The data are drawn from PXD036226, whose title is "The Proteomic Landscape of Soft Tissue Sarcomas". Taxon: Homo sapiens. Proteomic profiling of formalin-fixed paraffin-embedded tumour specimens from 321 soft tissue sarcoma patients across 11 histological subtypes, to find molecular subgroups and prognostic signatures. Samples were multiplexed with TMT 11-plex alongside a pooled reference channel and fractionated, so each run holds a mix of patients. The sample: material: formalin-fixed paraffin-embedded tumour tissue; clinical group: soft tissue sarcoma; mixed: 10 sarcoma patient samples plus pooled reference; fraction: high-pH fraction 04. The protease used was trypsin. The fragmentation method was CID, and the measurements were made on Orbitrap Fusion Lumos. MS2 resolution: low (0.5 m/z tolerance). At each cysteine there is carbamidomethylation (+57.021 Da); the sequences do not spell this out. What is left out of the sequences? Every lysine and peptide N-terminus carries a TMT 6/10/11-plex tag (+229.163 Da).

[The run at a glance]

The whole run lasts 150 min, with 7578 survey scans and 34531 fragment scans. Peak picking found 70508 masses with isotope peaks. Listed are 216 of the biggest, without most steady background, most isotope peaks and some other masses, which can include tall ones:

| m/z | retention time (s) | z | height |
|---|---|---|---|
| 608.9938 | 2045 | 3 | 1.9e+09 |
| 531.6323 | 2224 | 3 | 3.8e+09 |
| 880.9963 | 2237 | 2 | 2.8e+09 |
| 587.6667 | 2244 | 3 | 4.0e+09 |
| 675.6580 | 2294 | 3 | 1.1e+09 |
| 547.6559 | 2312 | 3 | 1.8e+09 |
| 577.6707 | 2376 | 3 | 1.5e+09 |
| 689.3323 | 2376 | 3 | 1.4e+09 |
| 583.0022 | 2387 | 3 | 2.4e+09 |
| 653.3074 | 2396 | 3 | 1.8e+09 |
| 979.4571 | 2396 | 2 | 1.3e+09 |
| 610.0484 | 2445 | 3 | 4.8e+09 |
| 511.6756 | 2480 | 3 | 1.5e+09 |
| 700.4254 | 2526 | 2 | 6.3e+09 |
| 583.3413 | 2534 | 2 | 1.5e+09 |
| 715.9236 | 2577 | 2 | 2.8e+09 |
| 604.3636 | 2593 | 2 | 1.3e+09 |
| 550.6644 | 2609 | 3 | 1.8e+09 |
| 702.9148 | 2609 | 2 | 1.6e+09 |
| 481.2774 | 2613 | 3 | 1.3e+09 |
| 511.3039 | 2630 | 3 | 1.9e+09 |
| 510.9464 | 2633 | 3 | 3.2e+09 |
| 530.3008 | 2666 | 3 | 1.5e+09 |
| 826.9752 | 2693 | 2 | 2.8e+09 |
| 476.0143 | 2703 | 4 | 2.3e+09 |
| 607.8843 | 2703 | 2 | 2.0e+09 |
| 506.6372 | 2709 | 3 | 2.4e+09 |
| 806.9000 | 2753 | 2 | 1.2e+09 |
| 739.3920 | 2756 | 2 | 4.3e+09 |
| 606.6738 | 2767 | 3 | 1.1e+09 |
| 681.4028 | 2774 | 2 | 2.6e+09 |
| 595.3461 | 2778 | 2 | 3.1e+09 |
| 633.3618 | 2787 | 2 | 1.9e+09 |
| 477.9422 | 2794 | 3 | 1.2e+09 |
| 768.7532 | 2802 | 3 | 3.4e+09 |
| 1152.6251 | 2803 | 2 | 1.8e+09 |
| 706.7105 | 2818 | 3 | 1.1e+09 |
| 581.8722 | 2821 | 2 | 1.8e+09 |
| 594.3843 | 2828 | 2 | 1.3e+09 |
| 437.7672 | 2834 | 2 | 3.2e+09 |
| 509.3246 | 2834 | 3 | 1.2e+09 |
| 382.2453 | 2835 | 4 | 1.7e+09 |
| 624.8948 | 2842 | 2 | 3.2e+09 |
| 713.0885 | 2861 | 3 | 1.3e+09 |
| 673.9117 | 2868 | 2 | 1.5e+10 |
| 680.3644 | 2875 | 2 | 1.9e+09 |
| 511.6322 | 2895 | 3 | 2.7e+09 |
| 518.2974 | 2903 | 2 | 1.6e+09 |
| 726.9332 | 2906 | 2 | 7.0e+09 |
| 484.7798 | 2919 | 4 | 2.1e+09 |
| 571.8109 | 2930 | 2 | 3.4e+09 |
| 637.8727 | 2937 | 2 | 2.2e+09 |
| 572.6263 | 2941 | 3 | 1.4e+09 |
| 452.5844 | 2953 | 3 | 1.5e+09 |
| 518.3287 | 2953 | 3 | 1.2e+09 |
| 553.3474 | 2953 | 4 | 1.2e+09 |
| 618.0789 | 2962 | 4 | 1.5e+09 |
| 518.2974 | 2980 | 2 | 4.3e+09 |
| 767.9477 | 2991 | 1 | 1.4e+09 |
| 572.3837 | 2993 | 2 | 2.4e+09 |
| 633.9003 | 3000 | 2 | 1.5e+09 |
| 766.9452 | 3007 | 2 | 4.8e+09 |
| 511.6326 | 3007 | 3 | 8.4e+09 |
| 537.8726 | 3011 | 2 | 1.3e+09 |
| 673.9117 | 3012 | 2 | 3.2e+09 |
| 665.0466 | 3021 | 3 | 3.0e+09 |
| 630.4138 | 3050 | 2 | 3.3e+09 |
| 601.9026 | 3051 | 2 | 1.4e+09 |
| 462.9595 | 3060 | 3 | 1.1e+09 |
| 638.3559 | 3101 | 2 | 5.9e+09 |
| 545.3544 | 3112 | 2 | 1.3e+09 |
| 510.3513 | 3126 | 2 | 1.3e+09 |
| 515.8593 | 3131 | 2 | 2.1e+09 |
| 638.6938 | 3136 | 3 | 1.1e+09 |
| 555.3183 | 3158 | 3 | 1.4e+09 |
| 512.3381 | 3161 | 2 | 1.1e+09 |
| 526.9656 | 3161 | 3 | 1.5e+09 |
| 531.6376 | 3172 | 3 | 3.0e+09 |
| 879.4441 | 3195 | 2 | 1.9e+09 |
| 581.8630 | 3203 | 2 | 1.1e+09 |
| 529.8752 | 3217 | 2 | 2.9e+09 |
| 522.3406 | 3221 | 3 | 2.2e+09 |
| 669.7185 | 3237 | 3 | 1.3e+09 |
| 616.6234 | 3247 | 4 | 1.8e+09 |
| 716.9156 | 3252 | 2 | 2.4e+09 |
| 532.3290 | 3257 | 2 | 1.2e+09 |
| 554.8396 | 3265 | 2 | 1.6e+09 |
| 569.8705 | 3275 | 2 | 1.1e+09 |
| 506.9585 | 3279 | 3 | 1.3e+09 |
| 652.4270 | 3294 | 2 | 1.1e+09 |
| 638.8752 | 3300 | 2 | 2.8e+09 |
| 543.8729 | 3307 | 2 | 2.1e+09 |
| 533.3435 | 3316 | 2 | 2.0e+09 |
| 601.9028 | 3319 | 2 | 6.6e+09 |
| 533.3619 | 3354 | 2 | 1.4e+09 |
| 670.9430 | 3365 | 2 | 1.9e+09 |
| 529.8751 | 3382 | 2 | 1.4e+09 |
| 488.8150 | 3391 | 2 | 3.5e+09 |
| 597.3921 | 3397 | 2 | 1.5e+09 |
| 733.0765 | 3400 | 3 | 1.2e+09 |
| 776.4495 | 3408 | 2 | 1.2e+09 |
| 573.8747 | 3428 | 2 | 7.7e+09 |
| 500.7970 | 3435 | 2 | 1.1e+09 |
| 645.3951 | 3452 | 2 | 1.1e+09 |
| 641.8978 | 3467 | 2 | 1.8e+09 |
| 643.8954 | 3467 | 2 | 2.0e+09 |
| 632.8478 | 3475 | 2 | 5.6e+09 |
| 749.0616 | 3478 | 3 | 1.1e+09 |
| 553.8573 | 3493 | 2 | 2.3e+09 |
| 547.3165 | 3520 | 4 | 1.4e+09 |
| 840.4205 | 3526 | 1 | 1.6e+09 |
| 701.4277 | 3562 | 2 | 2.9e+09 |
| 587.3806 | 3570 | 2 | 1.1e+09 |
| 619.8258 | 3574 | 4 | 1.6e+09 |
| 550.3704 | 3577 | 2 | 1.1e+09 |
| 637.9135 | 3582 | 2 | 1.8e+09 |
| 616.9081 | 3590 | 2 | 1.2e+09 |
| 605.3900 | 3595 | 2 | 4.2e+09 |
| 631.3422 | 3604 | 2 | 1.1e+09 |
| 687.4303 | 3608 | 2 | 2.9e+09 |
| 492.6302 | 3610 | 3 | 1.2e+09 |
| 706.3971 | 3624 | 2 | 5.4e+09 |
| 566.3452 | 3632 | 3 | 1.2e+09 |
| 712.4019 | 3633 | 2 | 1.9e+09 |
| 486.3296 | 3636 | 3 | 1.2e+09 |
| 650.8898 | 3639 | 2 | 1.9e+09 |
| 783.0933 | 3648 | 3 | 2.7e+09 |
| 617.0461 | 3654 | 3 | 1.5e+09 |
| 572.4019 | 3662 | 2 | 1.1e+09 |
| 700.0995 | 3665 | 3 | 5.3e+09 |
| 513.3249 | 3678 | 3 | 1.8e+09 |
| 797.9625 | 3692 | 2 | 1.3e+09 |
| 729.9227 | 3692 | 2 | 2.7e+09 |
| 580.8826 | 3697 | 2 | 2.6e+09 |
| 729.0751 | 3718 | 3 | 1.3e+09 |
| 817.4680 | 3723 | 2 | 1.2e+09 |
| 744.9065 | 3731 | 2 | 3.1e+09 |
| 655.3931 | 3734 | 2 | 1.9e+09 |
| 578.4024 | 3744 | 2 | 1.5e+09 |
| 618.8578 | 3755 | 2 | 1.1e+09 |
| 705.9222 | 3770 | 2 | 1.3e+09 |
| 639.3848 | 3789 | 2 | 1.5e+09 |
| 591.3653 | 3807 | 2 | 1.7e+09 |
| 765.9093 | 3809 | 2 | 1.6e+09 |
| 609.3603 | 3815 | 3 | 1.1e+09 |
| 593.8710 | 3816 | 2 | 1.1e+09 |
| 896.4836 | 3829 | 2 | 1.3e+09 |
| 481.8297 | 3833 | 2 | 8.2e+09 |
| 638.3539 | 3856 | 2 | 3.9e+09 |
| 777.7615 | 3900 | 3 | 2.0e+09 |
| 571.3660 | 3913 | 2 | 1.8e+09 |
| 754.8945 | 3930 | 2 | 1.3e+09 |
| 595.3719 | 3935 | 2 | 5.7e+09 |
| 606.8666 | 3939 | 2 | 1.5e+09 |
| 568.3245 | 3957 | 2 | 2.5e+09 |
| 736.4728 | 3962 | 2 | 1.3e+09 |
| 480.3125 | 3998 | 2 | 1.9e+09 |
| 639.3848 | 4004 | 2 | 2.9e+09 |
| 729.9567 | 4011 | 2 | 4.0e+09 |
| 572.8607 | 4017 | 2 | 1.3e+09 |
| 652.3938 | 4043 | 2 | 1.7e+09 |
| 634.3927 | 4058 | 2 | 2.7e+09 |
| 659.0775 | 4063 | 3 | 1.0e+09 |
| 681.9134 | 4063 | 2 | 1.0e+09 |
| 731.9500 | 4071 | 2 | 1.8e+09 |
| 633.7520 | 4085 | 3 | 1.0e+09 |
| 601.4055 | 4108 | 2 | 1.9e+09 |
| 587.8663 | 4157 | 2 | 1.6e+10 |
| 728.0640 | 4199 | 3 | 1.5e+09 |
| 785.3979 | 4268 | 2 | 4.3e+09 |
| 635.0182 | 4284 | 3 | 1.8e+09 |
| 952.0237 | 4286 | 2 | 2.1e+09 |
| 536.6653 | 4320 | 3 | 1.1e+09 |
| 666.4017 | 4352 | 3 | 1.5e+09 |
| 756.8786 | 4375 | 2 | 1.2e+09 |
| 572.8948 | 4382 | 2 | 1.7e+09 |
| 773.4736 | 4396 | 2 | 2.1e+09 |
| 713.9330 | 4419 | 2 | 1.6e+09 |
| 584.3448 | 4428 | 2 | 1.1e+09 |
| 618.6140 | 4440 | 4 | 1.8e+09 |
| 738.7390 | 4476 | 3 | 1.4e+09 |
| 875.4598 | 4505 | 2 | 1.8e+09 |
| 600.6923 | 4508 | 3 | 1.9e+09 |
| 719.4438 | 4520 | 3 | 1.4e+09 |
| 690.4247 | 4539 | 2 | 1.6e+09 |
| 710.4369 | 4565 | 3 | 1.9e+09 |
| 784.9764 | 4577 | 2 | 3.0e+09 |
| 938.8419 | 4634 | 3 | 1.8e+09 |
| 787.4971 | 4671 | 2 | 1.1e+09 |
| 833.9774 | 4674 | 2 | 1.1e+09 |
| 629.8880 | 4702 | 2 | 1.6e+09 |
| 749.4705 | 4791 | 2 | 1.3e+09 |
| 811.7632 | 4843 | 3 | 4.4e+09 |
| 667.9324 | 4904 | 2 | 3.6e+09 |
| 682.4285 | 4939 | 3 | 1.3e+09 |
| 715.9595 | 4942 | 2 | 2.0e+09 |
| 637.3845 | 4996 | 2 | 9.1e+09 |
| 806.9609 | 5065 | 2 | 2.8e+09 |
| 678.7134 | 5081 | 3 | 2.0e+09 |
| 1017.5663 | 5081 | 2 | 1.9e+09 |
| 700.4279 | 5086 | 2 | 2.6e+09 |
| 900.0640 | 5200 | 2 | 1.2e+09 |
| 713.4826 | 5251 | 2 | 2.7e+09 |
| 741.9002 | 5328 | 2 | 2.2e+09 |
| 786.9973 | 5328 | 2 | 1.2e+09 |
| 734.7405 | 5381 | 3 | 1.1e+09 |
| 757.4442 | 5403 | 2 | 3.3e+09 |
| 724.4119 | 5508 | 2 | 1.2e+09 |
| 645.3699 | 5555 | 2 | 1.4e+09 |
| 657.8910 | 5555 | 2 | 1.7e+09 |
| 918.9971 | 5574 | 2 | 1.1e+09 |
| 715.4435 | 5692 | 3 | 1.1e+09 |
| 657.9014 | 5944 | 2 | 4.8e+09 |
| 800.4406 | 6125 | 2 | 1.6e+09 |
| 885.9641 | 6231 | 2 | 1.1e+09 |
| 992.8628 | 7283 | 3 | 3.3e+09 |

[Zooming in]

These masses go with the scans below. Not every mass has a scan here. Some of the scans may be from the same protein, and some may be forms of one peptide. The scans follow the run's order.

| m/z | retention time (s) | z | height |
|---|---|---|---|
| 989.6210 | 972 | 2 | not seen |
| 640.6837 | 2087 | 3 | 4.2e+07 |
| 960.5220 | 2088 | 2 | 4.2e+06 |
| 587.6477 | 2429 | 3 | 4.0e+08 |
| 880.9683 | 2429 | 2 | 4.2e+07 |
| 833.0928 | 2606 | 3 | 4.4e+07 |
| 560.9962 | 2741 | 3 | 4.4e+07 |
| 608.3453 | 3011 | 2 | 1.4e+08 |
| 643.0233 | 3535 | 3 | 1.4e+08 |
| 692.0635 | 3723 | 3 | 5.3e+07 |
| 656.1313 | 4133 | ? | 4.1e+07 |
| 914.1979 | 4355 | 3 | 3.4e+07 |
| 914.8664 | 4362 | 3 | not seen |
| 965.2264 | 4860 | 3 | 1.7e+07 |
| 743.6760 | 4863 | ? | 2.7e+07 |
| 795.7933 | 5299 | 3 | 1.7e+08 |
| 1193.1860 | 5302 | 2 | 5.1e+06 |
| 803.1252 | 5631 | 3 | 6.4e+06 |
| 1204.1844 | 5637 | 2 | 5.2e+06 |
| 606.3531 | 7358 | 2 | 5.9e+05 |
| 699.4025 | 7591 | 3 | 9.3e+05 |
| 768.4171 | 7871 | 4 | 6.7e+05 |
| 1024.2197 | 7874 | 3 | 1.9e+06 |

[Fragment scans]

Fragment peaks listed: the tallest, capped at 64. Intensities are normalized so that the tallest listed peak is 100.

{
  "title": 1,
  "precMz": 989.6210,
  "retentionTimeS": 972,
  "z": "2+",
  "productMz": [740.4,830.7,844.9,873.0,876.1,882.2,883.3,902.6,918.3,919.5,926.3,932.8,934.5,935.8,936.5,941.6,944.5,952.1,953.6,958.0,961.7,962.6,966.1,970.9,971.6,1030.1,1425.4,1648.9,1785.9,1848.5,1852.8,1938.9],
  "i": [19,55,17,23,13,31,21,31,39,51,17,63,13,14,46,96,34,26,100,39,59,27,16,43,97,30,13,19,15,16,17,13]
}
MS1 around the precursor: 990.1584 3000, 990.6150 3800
Suggested sequence: unassigned

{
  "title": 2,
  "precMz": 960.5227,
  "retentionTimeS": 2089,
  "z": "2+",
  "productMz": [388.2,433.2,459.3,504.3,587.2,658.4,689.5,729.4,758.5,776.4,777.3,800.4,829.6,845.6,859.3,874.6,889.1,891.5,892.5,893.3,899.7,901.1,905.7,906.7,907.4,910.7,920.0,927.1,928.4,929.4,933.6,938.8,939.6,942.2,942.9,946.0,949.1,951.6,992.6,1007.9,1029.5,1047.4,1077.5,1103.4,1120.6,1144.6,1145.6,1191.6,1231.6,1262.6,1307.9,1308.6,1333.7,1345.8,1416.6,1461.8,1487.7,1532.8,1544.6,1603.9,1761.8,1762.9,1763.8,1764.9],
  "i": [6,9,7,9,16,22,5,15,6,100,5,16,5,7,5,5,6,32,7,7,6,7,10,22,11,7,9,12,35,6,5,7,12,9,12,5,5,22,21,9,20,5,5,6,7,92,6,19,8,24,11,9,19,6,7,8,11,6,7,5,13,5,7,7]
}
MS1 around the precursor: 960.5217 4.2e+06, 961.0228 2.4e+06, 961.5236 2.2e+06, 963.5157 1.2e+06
Suggested sequence: SAAQAAAQTN(deam)SNAAGK - 99%
Peaks accounted for: 388.2 = b(2), 433.2 = y(2), 459.3 = b(3), 504.3 = y(3), 587.2 = b(4), 658.4 = b(5), 689.5 = y(5), 729.4 = b(6), 776.4 = y(6), 777.3 = y(6) iso1, 800.4 = b(7), 891.5 = y(7), 892.5 = y(7) iso1, 928.4 = b(8), 929.4 = b(8) iso1, 951.6 = parent-18^2+, 992.6 = y(8), 1029.5 = b(9), 1120.6 = y(9), 1144.6 = b(10), 1145.6 = b(10) iso1, 1191.6 = y(10), 1231.6 = b(11), 1262.6 = y(11), 1333.7 = y(12), 1345.8 = b(12), 1416.6 = b(13), 1461.8 = y(13), 1487.7 = b(14), 1532.8 = y(14), 1544.6 = b(15), 1603.9 = y(15)

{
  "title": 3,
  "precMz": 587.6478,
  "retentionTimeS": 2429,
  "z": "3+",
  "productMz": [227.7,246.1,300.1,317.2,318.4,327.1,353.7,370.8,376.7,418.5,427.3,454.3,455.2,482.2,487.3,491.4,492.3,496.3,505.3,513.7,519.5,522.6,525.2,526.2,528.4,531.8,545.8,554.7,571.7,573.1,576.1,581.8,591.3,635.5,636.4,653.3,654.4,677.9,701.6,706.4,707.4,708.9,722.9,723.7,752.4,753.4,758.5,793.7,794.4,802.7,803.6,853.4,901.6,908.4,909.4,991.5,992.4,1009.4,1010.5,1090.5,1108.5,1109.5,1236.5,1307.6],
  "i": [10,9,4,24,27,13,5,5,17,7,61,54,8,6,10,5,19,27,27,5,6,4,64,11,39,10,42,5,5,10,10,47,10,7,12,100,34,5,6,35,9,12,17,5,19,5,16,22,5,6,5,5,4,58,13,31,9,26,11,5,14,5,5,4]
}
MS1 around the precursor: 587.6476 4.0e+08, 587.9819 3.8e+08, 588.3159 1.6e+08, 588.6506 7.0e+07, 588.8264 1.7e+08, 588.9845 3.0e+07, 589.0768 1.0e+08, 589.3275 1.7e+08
Suggested sequence: YVVDSDTVQAHAAR - 99%
Peaks accounted for: 227.7 = y(4)^2+, 246.1 = y(2), 300.1 = y(3)-17, 317.2 = y(3), 327.1 = y(6)^2+, 353.7 = b(4)^2+, 376.7 = y(7)^2+, 427.3 = y(8)^2+, 454.3 = y(4), 455.2 = y(4) iso1, 492.3 = b(2), 496.3 = b(7)-18^2+, 505.3 = b(7)^2+, 525.2 = y(5), 526.2 = y(5) iso1, 528.4 = y(10)^2+, 545.8 = b(8)-18^2+, 554.7 = b(8)^2+, 581.8 = parent-18^3+, 591.3 = b(3), 636.4 = y(6)-17, 653.3 = y(6), 706.4 = b(4), 707.4 = b(4) iso1, 722.9 = b(11)^2+, 752.4 = y(7), 753.4 = y(7) iso1, 758.5 = b(12)^2+, 853.4 = y(8), 908.4 = b(6), 909.4 = b(6) iso1, 991.5 = b(7)-18, 992.4 = b(7)-18 iso1, 1009.4 = b(7), 1010.5 = b(7) iso1, 1090.5 = b(8)-18, 1108.5 = b(8), 1109.5 = b(8) iso1, 1236.5 = b(9), 1307.6 = b(10)

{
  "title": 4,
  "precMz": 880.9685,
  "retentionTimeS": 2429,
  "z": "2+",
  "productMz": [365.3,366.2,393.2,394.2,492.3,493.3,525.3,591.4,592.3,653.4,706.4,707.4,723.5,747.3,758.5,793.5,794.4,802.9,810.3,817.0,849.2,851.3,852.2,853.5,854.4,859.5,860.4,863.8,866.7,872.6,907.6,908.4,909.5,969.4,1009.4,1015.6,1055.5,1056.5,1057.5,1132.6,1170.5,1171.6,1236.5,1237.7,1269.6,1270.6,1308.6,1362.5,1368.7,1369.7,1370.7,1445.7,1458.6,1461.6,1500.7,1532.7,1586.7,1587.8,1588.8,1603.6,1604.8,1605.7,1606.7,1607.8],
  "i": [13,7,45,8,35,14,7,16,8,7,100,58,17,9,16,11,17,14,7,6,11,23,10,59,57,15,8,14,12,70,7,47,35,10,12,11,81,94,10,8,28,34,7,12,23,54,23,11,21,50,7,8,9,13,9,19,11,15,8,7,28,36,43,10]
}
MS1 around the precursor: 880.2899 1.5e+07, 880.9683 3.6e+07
The same neutral mass as scan 3, in a different charge state and at about the same time. Recurring here: scan 3's b(4), b(6), b(7), b(9), b(12)^2+, y(5), y(6) and y(8).
Suggested sequence: YVVDSDTVQAHAAR - 99%
Peaks accounted for: 365.3 = a(1), 393.2 = b(1), 394.2 = b(1) iso1, 492.3 = b(2), 493.3 = b(2) iso1, 525.3 = y(5), 591.4 = b(3), 592.3 = b(3) iso1, 653.4 = y(6), 706.4 = b(4), 707.4 = b(4) iso1, 758.5 = b(12)^2+, 793.5 = b(5), 853.5 = y(8), 908.4 = b(6), 1009.4 = b(7), 1055.5 = y(10), 1170.5 = y(11), 1236.5 = b(9), 1269.6 = y(12), 1368.7 = y(13), 1586.7 = b(13)

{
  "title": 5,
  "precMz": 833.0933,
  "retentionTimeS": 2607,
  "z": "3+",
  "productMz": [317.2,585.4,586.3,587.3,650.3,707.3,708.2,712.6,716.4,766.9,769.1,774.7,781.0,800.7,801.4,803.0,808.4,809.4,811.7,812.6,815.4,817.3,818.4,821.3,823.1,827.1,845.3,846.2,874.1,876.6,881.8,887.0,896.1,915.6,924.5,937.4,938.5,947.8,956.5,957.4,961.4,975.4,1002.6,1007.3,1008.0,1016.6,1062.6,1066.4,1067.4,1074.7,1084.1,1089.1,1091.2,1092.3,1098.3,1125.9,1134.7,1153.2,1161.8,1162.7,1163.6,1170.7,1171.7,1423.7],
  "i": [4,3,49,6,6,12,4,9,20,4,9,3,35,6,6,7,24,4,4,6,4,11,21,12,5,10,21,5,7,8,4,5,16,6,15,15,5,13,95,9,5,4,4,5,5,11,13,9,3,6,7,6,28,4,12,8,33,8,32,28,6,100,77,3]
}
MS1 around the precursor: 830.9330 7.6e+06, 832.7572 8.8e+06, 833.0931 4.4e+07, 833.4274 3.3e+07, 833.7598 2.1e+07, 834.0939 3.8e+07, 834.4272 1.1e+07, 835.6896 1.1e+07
Suggested sequence: SGPDCAGSLKEETGPSYQR - 99%
Peaks accounted for: 317.2 = b(1), 586.3 = b(4), 587.3 = b(4) iso1, 650.3 = y(5), 707.3 = y(6), 708.2 = y(6) iso1, 712.6 = y(10)^2+, 716.4 = b(10)^2+, 769.1 = y(11)^2+, 781.0 = b(11)^2+, 808.4 = y(7), 809.4 = y(7) iso1, 812.6 = y(12)^2+, 817.3 = b(6), 827.1 = parent-18^3+, 845.3 = b(12)^2+, 876.6 = y(14)^2+, 887.0 = b(13)-18^2+, 896.1 = b(13)^2+, 915.6 = b(14)-18^2+, 924.5 = b(14)^2+, 937.4 = y(8), 938.5 = y(8) iso1, 956.5 = y(15)^2+, 961.4 = b(8), 1016.6 = b(16)^2+, 1062.6 = y(17)^2+, 1066.4 = y(9), 1067.4 = y(9) iso1, 1089.1 = b(17)-18^2+, 1091.2 = y(18)^2+, 1098.3 = b(17)^2+, 1153.2 = b(18)-18^2+, 1161.8 = b(18)^2+, 1423.7 = y(10)

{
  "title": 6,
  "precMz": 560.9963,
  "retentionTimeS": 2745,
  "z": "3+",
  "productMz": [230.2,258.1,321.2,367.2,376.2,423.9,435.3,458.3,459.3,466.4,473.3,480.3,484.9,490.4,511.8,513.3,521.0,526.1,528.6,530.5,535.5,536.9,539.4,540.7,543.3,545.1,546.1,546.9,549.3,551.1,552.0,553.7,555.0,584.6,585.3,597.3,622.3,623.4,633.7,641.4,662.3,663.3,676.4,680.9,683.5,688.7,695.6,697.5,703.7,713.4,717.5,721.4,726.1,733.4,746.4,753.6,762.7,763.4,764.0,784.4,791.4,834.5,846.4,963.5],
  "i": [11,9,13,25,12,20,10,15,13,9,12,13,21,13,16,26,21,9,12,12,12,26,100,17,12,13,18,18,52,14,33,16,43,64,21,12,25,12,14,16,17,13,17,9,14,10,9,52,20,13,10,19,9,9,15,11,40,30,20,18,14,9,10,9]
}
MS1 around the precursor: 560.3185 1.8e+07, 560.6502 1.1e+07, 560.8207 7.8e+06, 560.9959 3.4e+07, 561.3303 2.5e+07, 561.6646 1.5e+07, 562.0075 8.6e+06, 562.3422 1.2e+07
Suggested sequence: ERVPSVAEAPQLR - 99%
Peaks accounted for: 484.9 = b(7)^2+, 513.3 = y(4), 549.3 = b(8)^2+, 555.0 = parent-18^3+, 597.3 = b(3)-17, 633.7 = b(10)^2+, 697.5 = b(11)^2+, 713.4 = y(6), 784.4 = y(7)

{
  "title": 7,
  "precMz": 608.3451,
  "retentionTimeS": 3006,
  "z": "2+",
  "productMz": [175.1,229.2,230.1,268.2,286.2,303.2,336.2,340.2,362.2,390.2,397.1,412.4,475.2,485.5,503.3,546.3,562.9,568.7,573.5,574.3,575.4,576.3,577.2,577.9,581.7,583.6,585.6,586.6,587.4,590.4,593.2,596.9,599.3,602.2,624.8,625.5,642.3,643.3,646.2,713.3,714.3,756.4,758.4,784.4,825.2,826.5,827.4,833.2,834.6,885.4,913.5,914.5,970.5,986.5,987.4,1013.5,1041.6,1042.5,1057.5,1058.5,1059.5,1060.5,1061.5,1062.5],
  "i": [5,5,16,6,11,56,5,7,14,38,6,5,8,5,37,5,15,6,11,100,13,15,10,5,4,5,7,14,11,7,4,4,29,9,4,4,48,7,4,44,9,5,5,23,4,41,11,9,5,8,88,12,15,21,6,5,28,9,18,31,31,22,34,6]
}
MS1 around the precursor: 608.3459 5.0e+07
Suggested sequence: CLAPLEGAR - 99%
Peaks accounted for: 175.1 = y(1), 229.2 = y(2)-17, 286.2 = y(3)-17, 303.2 = y(3), 362.2 = a(1), 390.2 = b(1), 475.2 = a(2), 503.3 = b(2), 546.3 = a(3), 574.3 = b(3), 575.4 = b(3) iso1, 599.3 = parent-18^2+, 642.3 = y(6), 643.3 = y(6) iso1, 713.3 = y(7), 714.3 = y(7) iso1, 756.4 = a(5), 784.4 = b(5), 826.5 = y(8), 827.4 = y(8) iso1, 913.5 = b(6), 914.5 = b(6) iso1, 970.5 = b(7), 1041.6 = b(8), 1042.5 = b(8) iso1

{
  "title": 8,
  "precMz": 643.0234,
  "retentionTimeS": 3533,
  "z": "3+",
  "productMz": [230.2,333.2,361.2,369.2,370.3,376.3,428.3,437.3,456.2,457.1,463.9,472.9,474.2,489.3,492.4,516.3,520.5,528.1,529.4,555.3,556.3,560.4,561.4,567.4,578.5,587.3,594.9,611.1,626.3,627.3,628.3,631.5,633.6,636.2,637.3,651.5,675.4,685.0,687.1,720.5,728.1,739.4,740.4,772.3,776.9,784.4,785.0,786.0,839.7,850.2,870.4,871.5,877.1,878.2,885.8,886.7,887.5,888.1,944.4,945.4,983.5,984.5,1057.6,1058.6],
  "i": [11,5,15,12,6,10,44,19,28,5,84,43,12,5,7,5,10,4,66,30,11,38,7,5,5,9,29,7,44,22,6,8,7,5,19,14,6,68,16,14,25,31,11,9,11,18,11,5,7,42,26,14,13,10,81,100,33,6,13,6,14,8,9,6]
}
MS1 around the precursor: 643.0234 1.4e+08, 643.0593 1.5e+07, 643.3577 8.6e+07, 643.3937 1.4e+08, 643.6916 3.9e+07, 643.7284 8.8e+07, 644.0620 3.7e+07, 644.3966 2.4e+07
Suggested sequence: ASQAGQTALMLAVSHGR - 99%
Peaks accounted for: 369.2 = y(3), 456.2 = y(4), 457.1 = y(4) iso1, 463.9 = b(8)-18^2+, 472.9 = b(8)^2+, 492.4 = y(9)^2+, 516.3 = b(3), 520.5 = b(9)-18^2+, 529.4 = b(9)^2+, 555.3 = y(5), 556.3 = y(5) iso1, 578.5 = y(11)^2+, 587.3 = b(4), 594.9 = b(10)^2+, 626.3 = y(6), 637.3 = parent-18^3+, 651.5 = b(11)^2+, 687.1 = b(12)^2+, 739.4 = y(7), 740.4 = y(7) iso1, 772.3 = b(6), 870.4 = y(8), 871.5 = y(8) iso1, 877.1 = b(16)^2+, 944.4 = b(8), 945.4 = b(8) iso1, 983.5 = y(9), 984.5 = y(9) iso1, 1057.6 = b(9), 1058.6 = b(9) iso1

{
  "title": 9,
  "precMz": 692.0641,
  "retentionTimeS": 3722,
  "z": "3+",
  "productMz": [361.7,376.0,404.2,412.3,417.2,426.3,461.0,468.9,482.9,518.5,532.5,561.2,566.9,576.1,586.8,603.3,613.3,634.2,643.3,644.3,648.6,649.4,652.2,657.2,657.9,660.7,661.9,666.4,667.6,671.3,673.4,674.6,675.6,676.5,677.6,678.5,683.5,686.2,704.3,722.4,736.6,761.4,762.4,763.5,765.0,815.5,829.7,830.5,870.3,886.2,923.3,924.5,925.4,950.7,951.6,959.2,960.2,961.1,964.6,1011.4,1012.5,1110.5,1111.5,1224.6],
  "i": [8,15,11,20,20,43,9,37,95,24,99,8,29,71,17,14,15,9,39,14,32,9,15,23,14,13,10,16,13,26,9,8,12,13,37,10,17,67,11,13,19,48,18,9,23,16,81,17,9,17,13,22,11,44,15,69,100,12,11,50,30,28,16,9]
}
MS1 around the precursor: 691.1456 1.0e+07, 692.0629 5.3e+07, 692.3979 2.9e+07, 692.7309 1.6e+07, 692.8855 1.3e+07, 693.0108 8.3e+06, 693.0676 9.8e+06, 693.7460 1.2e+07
Suggested sequence: KYTLVSYGTGELER - 99%
Peaks accounted for: 376.0 = b(2)^2+, 417.2 = y(3), 426.3 = b(3)^2+, 482.9 = b(4)^2+, 532.5 = b(5)^2+, 576.1 = b(6)^2+, 603.3 = y(5), 648.6 = b(7)-18^2+, 657.9 = b(7)^2+, 704.3 = y(6), 722.4 = a(2), 736.6 = b(9)^2+, 761.4 = y(7), 762.4 = y(7) iso1, 765.0 = b(10)^2+, 829.7 = b(11)^2+, 886.2 = b(12)^2+, 924.5 = y(8), 925.4 = y(8) iso1, 950.7 = b(13)^2+, 964.6 = b(4), 1011.4 = y(9), 1012.5 = y(9) iso1, 1110.5 = y(10), 1111.5 = y(10) iso1

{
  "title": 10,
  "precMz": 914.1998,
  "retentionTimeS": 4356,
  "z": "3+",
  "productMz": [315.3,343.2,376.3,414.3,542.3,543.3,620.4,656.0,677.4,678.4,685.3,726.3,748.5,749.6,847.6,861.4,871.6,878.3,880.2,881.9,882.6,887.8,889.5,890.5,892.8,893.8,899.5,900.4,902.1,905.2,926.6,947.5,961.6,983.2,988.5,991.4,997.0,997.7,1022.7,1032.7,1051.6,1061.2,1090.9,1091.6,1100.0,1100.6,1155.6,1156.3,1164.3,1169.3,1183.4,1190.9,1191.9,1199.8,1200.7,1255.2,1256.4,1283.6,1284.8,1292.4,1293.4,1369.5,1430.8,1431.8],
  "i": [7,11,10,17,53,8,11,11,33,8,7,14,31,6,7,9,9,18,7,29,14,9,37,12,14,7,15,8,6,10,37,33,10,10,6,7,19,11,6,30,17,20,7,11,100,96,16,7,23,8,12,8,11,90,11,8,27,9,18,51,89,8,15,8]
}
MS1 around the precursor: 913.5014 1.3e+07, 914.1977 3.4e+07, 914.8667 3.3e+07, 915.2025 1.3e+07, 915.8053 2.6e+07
Suggested sequence: IAQPSYPPARPASTLNVAGPFK - 99%
Peaks accounted for: 315.3 = a(1), 343.2 = b(1), 376.3 = y(1), 414.3 = b(2), 542.3 = b(3), 543.3 = b(3) iso1, 620.4 = y(3), 656.0 = b(10)^2+, 677.4 = y(4), 678.4 = y(4) iso1, 726.3 = b(5), 748.5 = y(5), 749.6 = y(5) iso1, 847.6 = y(6), 878.3 = y(15)^2+, 889.5 = b(6), 926.6 = y(16)^2+, 947.5 = b(16)^2+, 961.6 = y(7), 997.0 = b(17)^2+, 1032.7 = b(18)^2+, 1051.6 = y(18)^2+, 1061.2 = b(19)^2+, 1100.0 = y(19)^2+, 1164.3 = y(20)^2+, 1183.4 = b(21)^2+, 1199.8 = y(21)^2+, 1430.8 = y(12), 1431.8 = y(12) iso1

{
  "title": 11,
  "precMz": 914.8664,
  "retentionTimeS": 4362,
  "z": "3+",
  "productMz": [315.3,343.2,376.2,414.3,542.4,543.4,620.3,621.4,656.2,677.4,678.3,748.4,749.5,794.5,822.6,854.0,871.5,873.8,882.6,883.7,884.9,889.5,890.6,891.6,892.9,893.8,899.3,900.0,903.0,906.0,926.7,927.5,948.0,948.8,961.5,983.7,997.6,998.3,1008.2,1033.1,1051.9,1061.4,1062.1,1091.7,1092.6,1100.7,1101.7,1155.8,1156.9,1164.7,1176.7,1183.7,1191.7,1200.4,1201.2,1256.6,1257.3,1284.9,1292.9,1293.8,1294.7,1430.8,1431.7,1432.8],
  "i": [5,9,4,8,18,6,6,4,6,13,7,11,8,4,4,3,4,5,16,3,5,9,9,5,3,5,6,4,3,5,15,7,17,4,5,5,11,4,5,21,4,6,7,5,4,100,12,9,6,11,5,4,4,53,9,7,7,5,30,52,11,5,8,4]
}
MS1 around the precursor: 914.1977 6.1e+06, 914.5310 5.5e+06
Suggested sequence: IAQPSYPPARPASTLN(deam)VAGPFK isolated at M+1 - 90%
Peaks accounted for: 315.3 = a(1), 343.2 = b(1), 376.2 = y(1), 414.3 = b(2), 542.4 = b(3), 543.4 = b(3) iso1, 620.3 = y(3), 677.4 = y(4), 678.3 = y(4) iso1, 748.4 = y(5), 871.5 = b(6)-18, 889.5 = b(6), 926.7 = y(16)^2+, 948.0 = b(16)^2+, 997.6 = b(17)^2+, 1033.1 = b(18)^2+, 1100.7 = y(19)^2+, 1155.8 = y(20)-18^2+, 1164.7 = y(20)^2+, 1176.7 = y(9), 1183.7 = b(21)^2+, 1200.4 = y(21)^2+, 1293.8 = b(10)-17, 1294.7 = b(10)-17 iso1, 1431.7 = y(12), 1432.8 = y(12) iso1

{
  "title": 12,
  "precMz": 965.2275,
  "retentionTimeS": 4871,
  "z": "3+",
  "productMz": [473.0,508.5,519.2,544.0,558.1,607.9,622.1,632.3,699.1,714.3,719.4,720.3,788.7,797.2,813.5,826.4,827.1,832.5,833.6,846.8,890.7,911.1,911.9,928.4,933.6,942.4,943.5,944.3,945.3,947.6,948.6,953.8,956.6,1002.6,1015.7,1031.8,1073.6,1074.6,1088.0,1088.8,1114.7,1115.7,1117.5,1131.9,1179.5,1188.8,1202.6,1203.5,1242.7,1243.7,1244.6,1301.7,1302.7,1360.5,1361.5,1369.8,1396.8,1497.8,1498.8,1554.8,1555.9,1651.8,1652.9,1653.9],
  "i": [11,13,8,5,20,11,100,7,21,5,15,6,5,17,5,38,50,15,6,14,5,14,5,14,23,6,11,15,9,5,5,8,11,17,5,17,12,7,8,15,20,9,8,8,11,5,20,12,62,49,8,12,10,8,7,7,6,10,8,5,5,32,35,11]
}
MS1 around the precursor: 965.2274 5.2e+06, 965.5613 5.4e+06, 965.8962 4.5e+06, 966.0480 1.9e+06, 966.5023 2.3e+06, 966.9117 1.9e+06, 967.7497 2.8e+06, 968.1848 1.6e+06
Suggested sequence: EKVEAVQPGPVVELQLSLSQER - 99%
Peaks accounted for: 473.0 = b(4)^2+, 508.5 = b(5)^2+, 519.2 = y(4), 558.1 = b(6)^2+, 622.1 = b(7)^2+, 632.3 = y(5), 699.1 = b(9)^2+, 719.4 = y(6), 720.3 = y(6) iso1, 797.2 = b(11)^2+, 826.4 = y(15)^2+, 832.5 = y(7), 833.6 = y(7) iso1, 846.8 = b(12)^2+, 890.7 = y(16)^2+, 911.1 = b(13)^2+, 942.4 = y(8)-18, 943.5 = y(8)-17, 1015.7 = b(5), 1031.8 = b(15)^2+, 1073.6 = y(9), 1074.6 = y(9) iso1, 1088.0 = b(16)^2+, 1114.7 = b(6), 1115.7 = b(6) iso1, 1131.9 = b(17)^2+, 1202.6 = y(10), 1203.5 = y(10) iso1, 1242.7 = b(7), 1243.7 = b(7) iso1, 1301.7 = y(11), 1302.7 = y(11) iso1, 1360.5 = b(21)^2+, 1396.8 = b(9), 1497.8 = y(13), 1498.8 = y(13) iso1, 1554.8 = y(14), 1555.9 = y(14) iso1, 1651.8 = y(15), 1652.9 = y(15) iso1

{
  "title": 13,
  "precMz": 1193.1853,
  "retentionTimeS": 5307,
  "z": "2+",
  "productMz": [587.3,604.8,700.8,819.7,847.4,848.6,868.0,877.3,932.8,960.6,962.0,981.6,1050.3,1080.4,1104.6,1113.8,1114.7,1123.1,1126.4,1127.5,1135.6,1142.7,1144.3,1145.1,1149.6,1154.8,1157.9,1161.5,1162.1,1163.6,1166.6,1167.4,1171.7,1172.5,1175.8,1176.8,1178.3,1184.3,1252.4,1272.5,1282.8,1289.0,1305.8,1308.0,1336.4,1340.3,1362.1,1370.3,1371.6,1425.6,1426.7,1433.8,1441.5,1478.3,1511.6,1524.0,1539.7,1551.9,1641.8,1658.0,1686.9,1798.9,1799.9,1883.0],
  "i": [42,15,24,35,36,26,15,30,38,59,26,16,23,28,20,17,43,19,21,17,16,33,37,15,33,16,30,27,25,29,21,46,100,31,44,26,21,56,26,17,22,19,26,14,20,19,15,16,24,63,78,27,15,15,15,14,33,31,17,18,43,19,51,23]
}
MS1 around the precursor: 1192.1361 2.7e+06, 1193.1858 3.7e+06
Suggested sequence: KLFIGGLSFETTEESLR - 90%
Peaks accounted for: 587.3 = b(1), 819.7 = a(3), 847.4 = b(3), 960.6 = b(4), 1184.3 = parent-18^2+, 1425.6 = y(13), 1798.9 = y(16)

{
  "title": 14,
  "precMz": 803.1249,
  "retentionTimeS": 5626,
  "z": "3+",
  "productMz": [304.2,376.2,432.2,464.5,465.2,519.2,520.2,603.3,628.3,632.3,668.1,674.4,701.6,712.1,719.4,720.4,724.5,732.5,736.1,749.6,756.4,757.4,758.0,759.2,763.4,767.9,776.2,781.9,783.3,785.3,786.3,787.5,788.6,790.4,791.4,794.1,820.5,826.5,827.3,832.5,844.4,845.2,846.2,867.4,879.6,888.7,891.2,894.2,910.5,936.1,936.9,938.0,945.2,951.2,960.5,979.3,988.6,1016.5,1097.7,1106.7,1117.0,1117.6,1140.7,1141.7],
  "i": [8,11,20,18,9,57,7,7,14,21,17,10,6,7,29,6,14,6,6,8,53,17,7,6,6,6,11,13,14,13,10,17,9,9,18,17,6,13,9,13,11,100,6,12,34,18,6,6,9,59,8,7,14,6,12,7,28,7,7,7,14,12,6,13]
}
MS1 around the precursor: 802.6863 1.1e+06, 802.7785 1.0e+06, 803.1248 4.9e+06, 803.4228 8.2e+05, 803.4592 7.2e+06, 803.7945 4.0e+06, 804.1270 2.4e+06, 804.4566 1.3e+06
Relative to scan 12, the neutral mass is about 486.31 Da lighter. Shared peaks include that scan's y(4), y(5), y(6), y(7) and y(15)^2+. Shifted by that mass, divided by the ion's charge: scan 12's b(6) to 628.3 (b(4) here), b(7) to 756.4 (b(5) here), b(9) to 910.5 (b(7) here), b(12)^2+ to 603.3 (b(10)^2+ here), b(13)^2+ to 668.1 (b(11)^2+ here).
Suggested sequence: VEAVQPGPVVELQLSLSQER - 99%
Peaks accounted for: 304.2 = y(2), 432.2 = y(3), 519.2 = y(4), 520.2 = y(4) iso1, 603.3 = b(10)^2+, 628.3 = b(4), 632.3 = y(5), 668.1 = b(11)^2+, 719.4 = y(6), 720.4 = y(6) iso1, 724.5 = b(12)^2+, 749.6 = y(13)^2+, 756.4 = b(5), 757.4 = b(5) iso1, 826.5 = y(15)^2+, 832.5 = y(7), 845.2 = b(14)^2+, 879.6 = b(15)-18^2+, 888.7 = b(15)^2+, 910.5 = b(7), 936.1 = b(16)-18^2+, 945.2 = b(16)^2+, 960.5 = y(8), 988.6 = b(17)^2+, 1106.7 = b(9), 1117.0 = b(19)^2+

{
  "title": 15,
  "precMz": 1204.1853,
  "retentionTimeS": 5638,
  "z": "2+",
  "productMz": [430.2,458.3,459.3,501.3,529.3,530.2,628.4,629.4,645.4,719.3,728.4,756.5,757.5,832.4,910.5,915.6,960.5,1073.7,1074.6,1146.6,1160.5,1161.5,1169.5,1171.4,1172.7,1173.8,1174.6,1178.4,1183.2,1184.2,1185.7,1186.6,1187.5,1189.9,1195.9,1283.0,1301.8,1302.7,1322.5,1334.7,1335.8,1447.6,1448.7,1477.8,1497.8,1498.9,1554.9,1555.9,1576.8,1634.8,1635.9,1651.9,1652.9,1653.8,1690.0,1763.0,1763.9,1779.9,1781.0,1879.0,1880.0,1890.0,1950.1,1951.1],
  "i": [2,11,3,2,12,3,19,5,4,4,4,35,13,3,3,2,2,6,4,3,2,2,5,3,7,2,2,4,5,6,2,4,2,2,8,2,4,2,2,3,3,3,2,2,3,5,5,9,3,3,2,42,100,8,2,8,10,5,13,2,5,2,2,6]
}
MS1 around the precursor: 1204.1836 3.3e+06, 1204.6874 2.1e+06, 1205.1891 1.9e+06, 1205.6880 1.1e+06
Same neutral mass as scan 14, in a different charge state and at about the same time. Recurring here: that scan's b(4), b(5), b(7), y(6), y(7) and y(8).
Suggested sequence: VEAVQPGPVVELQLSLSQER - 99%
Peaks accounted for: 430.2 = a(2), 458.3 = b(2), 459.3 = b(2) iso1, 529.3 = b(3), 530.2 = b(3) iso1, 628.4 = b(4), 629.4 = b(4) iso1, 719.3 = y(6), 728.4 = a(5), 756.5 = b(5), 757.5 = b(5) iso1, 832.4 = y(7), 910.5 = b(7), 960.5 = y(8), 1073.7 = y(9), 1074.6 = y(9) iso1, 1185.7 = y(10)-17, 1301.8 = y(11), 1302.7 = y(11) iso1, 1334.7 = b(11), 1335.8 = b(11) iso1, 1497.8 = y(13), 1554.9 = y(14), 1634.8 = y(15)-17, 1635.9 = y(15)-17 iso1, 1651.9 = y(15), 1763.0 = y(16)-17, 1763.9 = y(16)-17 iso1, 1779.9 = y(16), 1879.0 = y(17), 1950.1 = y(18)

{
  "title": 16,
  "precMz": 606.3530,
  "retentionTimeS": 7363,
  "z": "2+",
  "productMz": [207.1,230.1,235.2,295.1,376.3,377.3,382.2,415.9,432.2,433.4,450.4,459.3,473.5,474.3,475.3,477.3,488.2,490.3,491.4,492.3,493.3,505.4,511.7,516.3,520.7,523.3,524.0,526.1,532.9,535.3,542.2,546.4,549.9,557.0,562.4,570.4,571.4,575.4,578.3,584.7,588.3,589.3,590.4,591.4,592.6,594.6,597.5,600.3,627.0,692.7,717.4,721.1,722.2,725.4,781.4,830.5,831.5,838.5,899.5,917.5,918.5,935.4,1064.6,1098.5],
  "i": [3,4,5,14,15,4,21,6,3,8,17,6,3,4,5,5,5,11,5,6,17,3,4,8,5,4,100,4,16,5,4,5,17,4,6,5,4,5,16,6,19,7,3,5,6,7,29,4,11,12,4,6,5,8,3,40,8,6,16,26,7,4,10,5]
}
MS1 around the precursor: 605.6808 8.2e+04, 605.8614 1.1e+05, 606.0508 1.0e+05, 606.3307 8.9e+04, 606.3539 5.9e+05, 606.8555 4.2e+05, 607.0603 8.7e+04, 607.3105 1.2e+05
Suggested sequence: LFIGGLSFE - 99%
Peaks accounted for: 295.1 = y(2), 382.2 = y(3), 477.3 = y(4)-18, 490.3 = b(2), 575.4 = a(3), 597.5 = parent-18^2+, 717.4 = b(5), 830.5 = b(6), 831.5 = b(6) iso1, 899.5 = b(7)-18, 917.5 = b(7), 918.5 = b(7) iso1, 1064.6 = b(8)

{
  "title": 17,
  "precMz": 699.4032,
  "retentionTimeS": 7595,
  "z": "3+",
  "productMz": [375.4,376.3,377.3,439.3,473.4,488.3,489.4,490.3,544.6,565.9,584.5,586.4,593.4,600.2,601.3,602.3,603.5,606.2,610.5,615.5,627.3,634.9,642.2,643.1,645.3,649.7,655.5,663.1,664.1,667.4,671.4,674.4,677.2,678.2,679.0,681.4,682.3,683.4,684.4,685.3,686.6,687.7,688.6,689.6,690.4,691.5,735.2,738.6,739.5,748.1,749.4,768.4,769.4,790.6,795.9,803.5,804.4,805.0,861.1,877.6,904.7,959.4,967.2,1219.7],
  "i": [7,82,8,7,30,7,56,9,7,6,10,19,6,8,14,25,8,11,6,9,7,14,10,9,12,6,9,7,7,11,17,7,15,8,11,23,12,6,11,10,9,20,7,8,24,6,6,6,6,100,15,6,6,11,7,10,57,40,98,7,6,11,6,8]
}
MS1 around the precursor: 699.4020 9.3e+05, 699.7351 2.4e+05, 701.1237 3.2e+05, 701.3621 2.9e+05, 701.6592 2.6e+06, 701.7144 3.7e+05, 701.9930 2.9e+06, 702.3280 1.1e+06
Suggested sequence: LMESITDSLQM(ox)LIK - 99%
Peaks accounted for: 375.4 = y(4)^2+, 376.3 = y(1), 377.3 = y(1) iso1, 439.3 = y(5)^2+, 489.4 = y(2), 490.3 = y(2) iso1, 584.5 = y(3)-18, 602.3 = y(3), 603.5 = y(3) iso1, 610.5 = b(9)^2+, 674.4 = b(10)^2+, 690.4 = b(4), 691.5 = b(4) iso1, 748.1 = b(11)^2+, 749.4 = y(4), 803.5 = b(5), 804.4 = b(12)^2+, 861.1 = b(13)^2+, 904.7 = b(6), 1219.7 = b(9)

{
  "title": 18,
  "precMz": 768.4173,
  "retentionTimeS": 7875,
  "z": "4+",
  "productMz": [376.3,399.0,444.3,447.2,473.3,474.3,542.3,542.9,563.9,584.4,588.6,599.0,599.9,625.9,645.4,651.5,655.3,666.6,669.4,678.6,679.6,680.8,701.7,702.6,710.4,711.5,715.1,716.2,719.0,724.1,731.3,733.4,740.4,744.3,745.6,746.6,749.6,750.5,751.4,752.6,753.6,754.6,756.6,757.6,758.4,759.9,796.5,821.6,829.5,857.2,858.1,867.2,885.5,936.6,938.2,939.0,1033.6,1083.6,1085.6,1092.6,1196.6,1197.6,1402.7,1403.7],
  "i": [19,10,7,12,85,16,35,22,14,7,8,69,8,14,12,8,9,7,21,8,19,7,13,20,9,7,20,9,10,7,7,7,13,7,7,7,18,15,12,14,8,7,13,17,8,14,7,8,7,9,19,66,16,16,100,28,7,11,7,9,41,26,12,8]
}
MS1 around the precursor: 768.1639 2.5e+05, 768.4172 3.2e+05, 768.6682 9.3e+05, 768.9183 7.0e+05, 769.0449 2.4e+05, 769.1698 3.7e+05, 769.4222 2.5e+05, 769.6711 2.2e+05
Suggested sequence: MNYIGQFLPGYEAPAFMDPLLPK - 90%
Peaks accounted for: 376.3 = y(1), 399.0 = y(5)^2+, 447.2 = a(2), 473.3 = y(2), 474.3 = y(2) iso1, 542.3 = b(7)^2+, 599.0 = b(8)^2+, 679.6 = y(10)^2+, 715.1 = y(11)^2+, 733.4 = b(4)-18, 757.6 = b(11)^2+, 796.5 = y(5), 936.6 = b(6), 938.2 = y(15)^2+, 1083.6 = b(7), 1196.6 = b(8), 1197.6 = b(8) iso1

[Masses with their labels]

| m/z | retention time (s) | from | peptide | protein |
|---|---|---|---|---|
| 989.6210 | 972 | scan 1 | unlabelled | - |
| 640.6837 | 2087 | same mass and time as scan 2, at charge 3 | SAAQAAAQTN(deam)SNAAGK | SERBP1 |
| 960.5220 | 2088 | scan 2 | SAAQAAAQTN(deam)SNAAGK | SERBP1 |
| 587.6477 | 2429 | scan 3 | YVVDSDTVQAHAAR | SYNPO2 |
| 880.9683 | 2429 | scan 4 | YVVDSDTVQAHAAR | SYNPO2 |
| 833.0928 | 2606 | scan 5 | SGPDCAGSLKEETGPSYQR | SYNPO2 |
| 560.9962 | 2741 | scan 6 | ERVPSVAEAPQLR | KANK2 |
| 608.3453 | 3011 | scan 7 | CLAPLEGAR | A1BG |
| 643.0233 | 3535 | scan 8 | ASQAGQTALMLAVSHGR | KANK2 (or a close relative) |
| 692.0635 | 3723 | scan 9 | KYTLVSYGTGELER | SYNPO2 |
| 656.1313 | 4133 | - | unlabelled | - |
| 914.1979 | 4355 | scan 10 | IAQPSYPPARPASTLNVAGPFK | SYNPO2 |
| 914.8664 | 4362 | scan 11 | IAQPSYPPARPASTLN(deam)VAGPFK isolated at M+1 | SYNPO2 |
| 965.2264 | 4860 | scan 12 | EKVEAVQPGPVVELQLSLSQER | SYNPO2 |
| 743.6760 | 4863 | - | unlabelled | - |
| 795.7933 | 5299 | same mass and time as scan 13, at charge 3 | KLFIGGLSFETTEESLR | HNRNPA2B1 |
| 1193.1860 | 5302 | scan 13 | KLFIGGLSFETTEESLR | HNRNPA2B1 |
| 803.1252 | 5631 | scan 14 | VEAVQPGPVVELQLSLSQER | SYNPO2 |
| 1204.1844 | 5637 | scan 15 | VEAVQPGPVVELQLSLSQER | SYNPO2 |
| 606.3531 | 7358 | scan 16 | LFIGGLSFE | HNRNPA2B1 (or a close relative) |
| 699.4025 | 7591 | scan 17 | LMESITDSLQM(ox)LIK | SYNPO2 |
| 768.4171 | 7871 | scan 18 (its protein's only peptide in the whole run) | MNYIGQFLPGYEAPAFMDPLLPK | HPD (rests on one peptide) |
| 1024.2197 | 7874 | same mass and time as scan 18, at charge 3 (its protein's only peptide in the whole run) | MNYIGQFLPGYEAPAFMDPLLPK | HPD (rests on one peptide) |

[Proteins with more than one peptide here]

- Scans 3, 4, 5, 9, 10, 11, 12, 14, 15 and 17: 7 peptides of Synaptopodin-2 (SYNPO2, Q9UMS6). These scans cover residues 72-85, 148-166, 186-207, 406-419, 808-829 and 886-899 of its 1093 residues.
- Scans 6 and 8: 2 peptides of KN motif and ankyrin repeat domain-containing protein 2 (KANK2, Q63ZY3). These scans cover residues 536-548 and 735-751 of its 851 residues. 1 of the peptides could also come from a close relative.
- Scans 13 and 16: 2 peptides of Heterogeneous nuclear ribonucleoproteins A2/B1 (HNRNPA2B1, P22626). These scans cover residues 22-38 of its 353 residues. 1 of the peptides could also come from a close relative.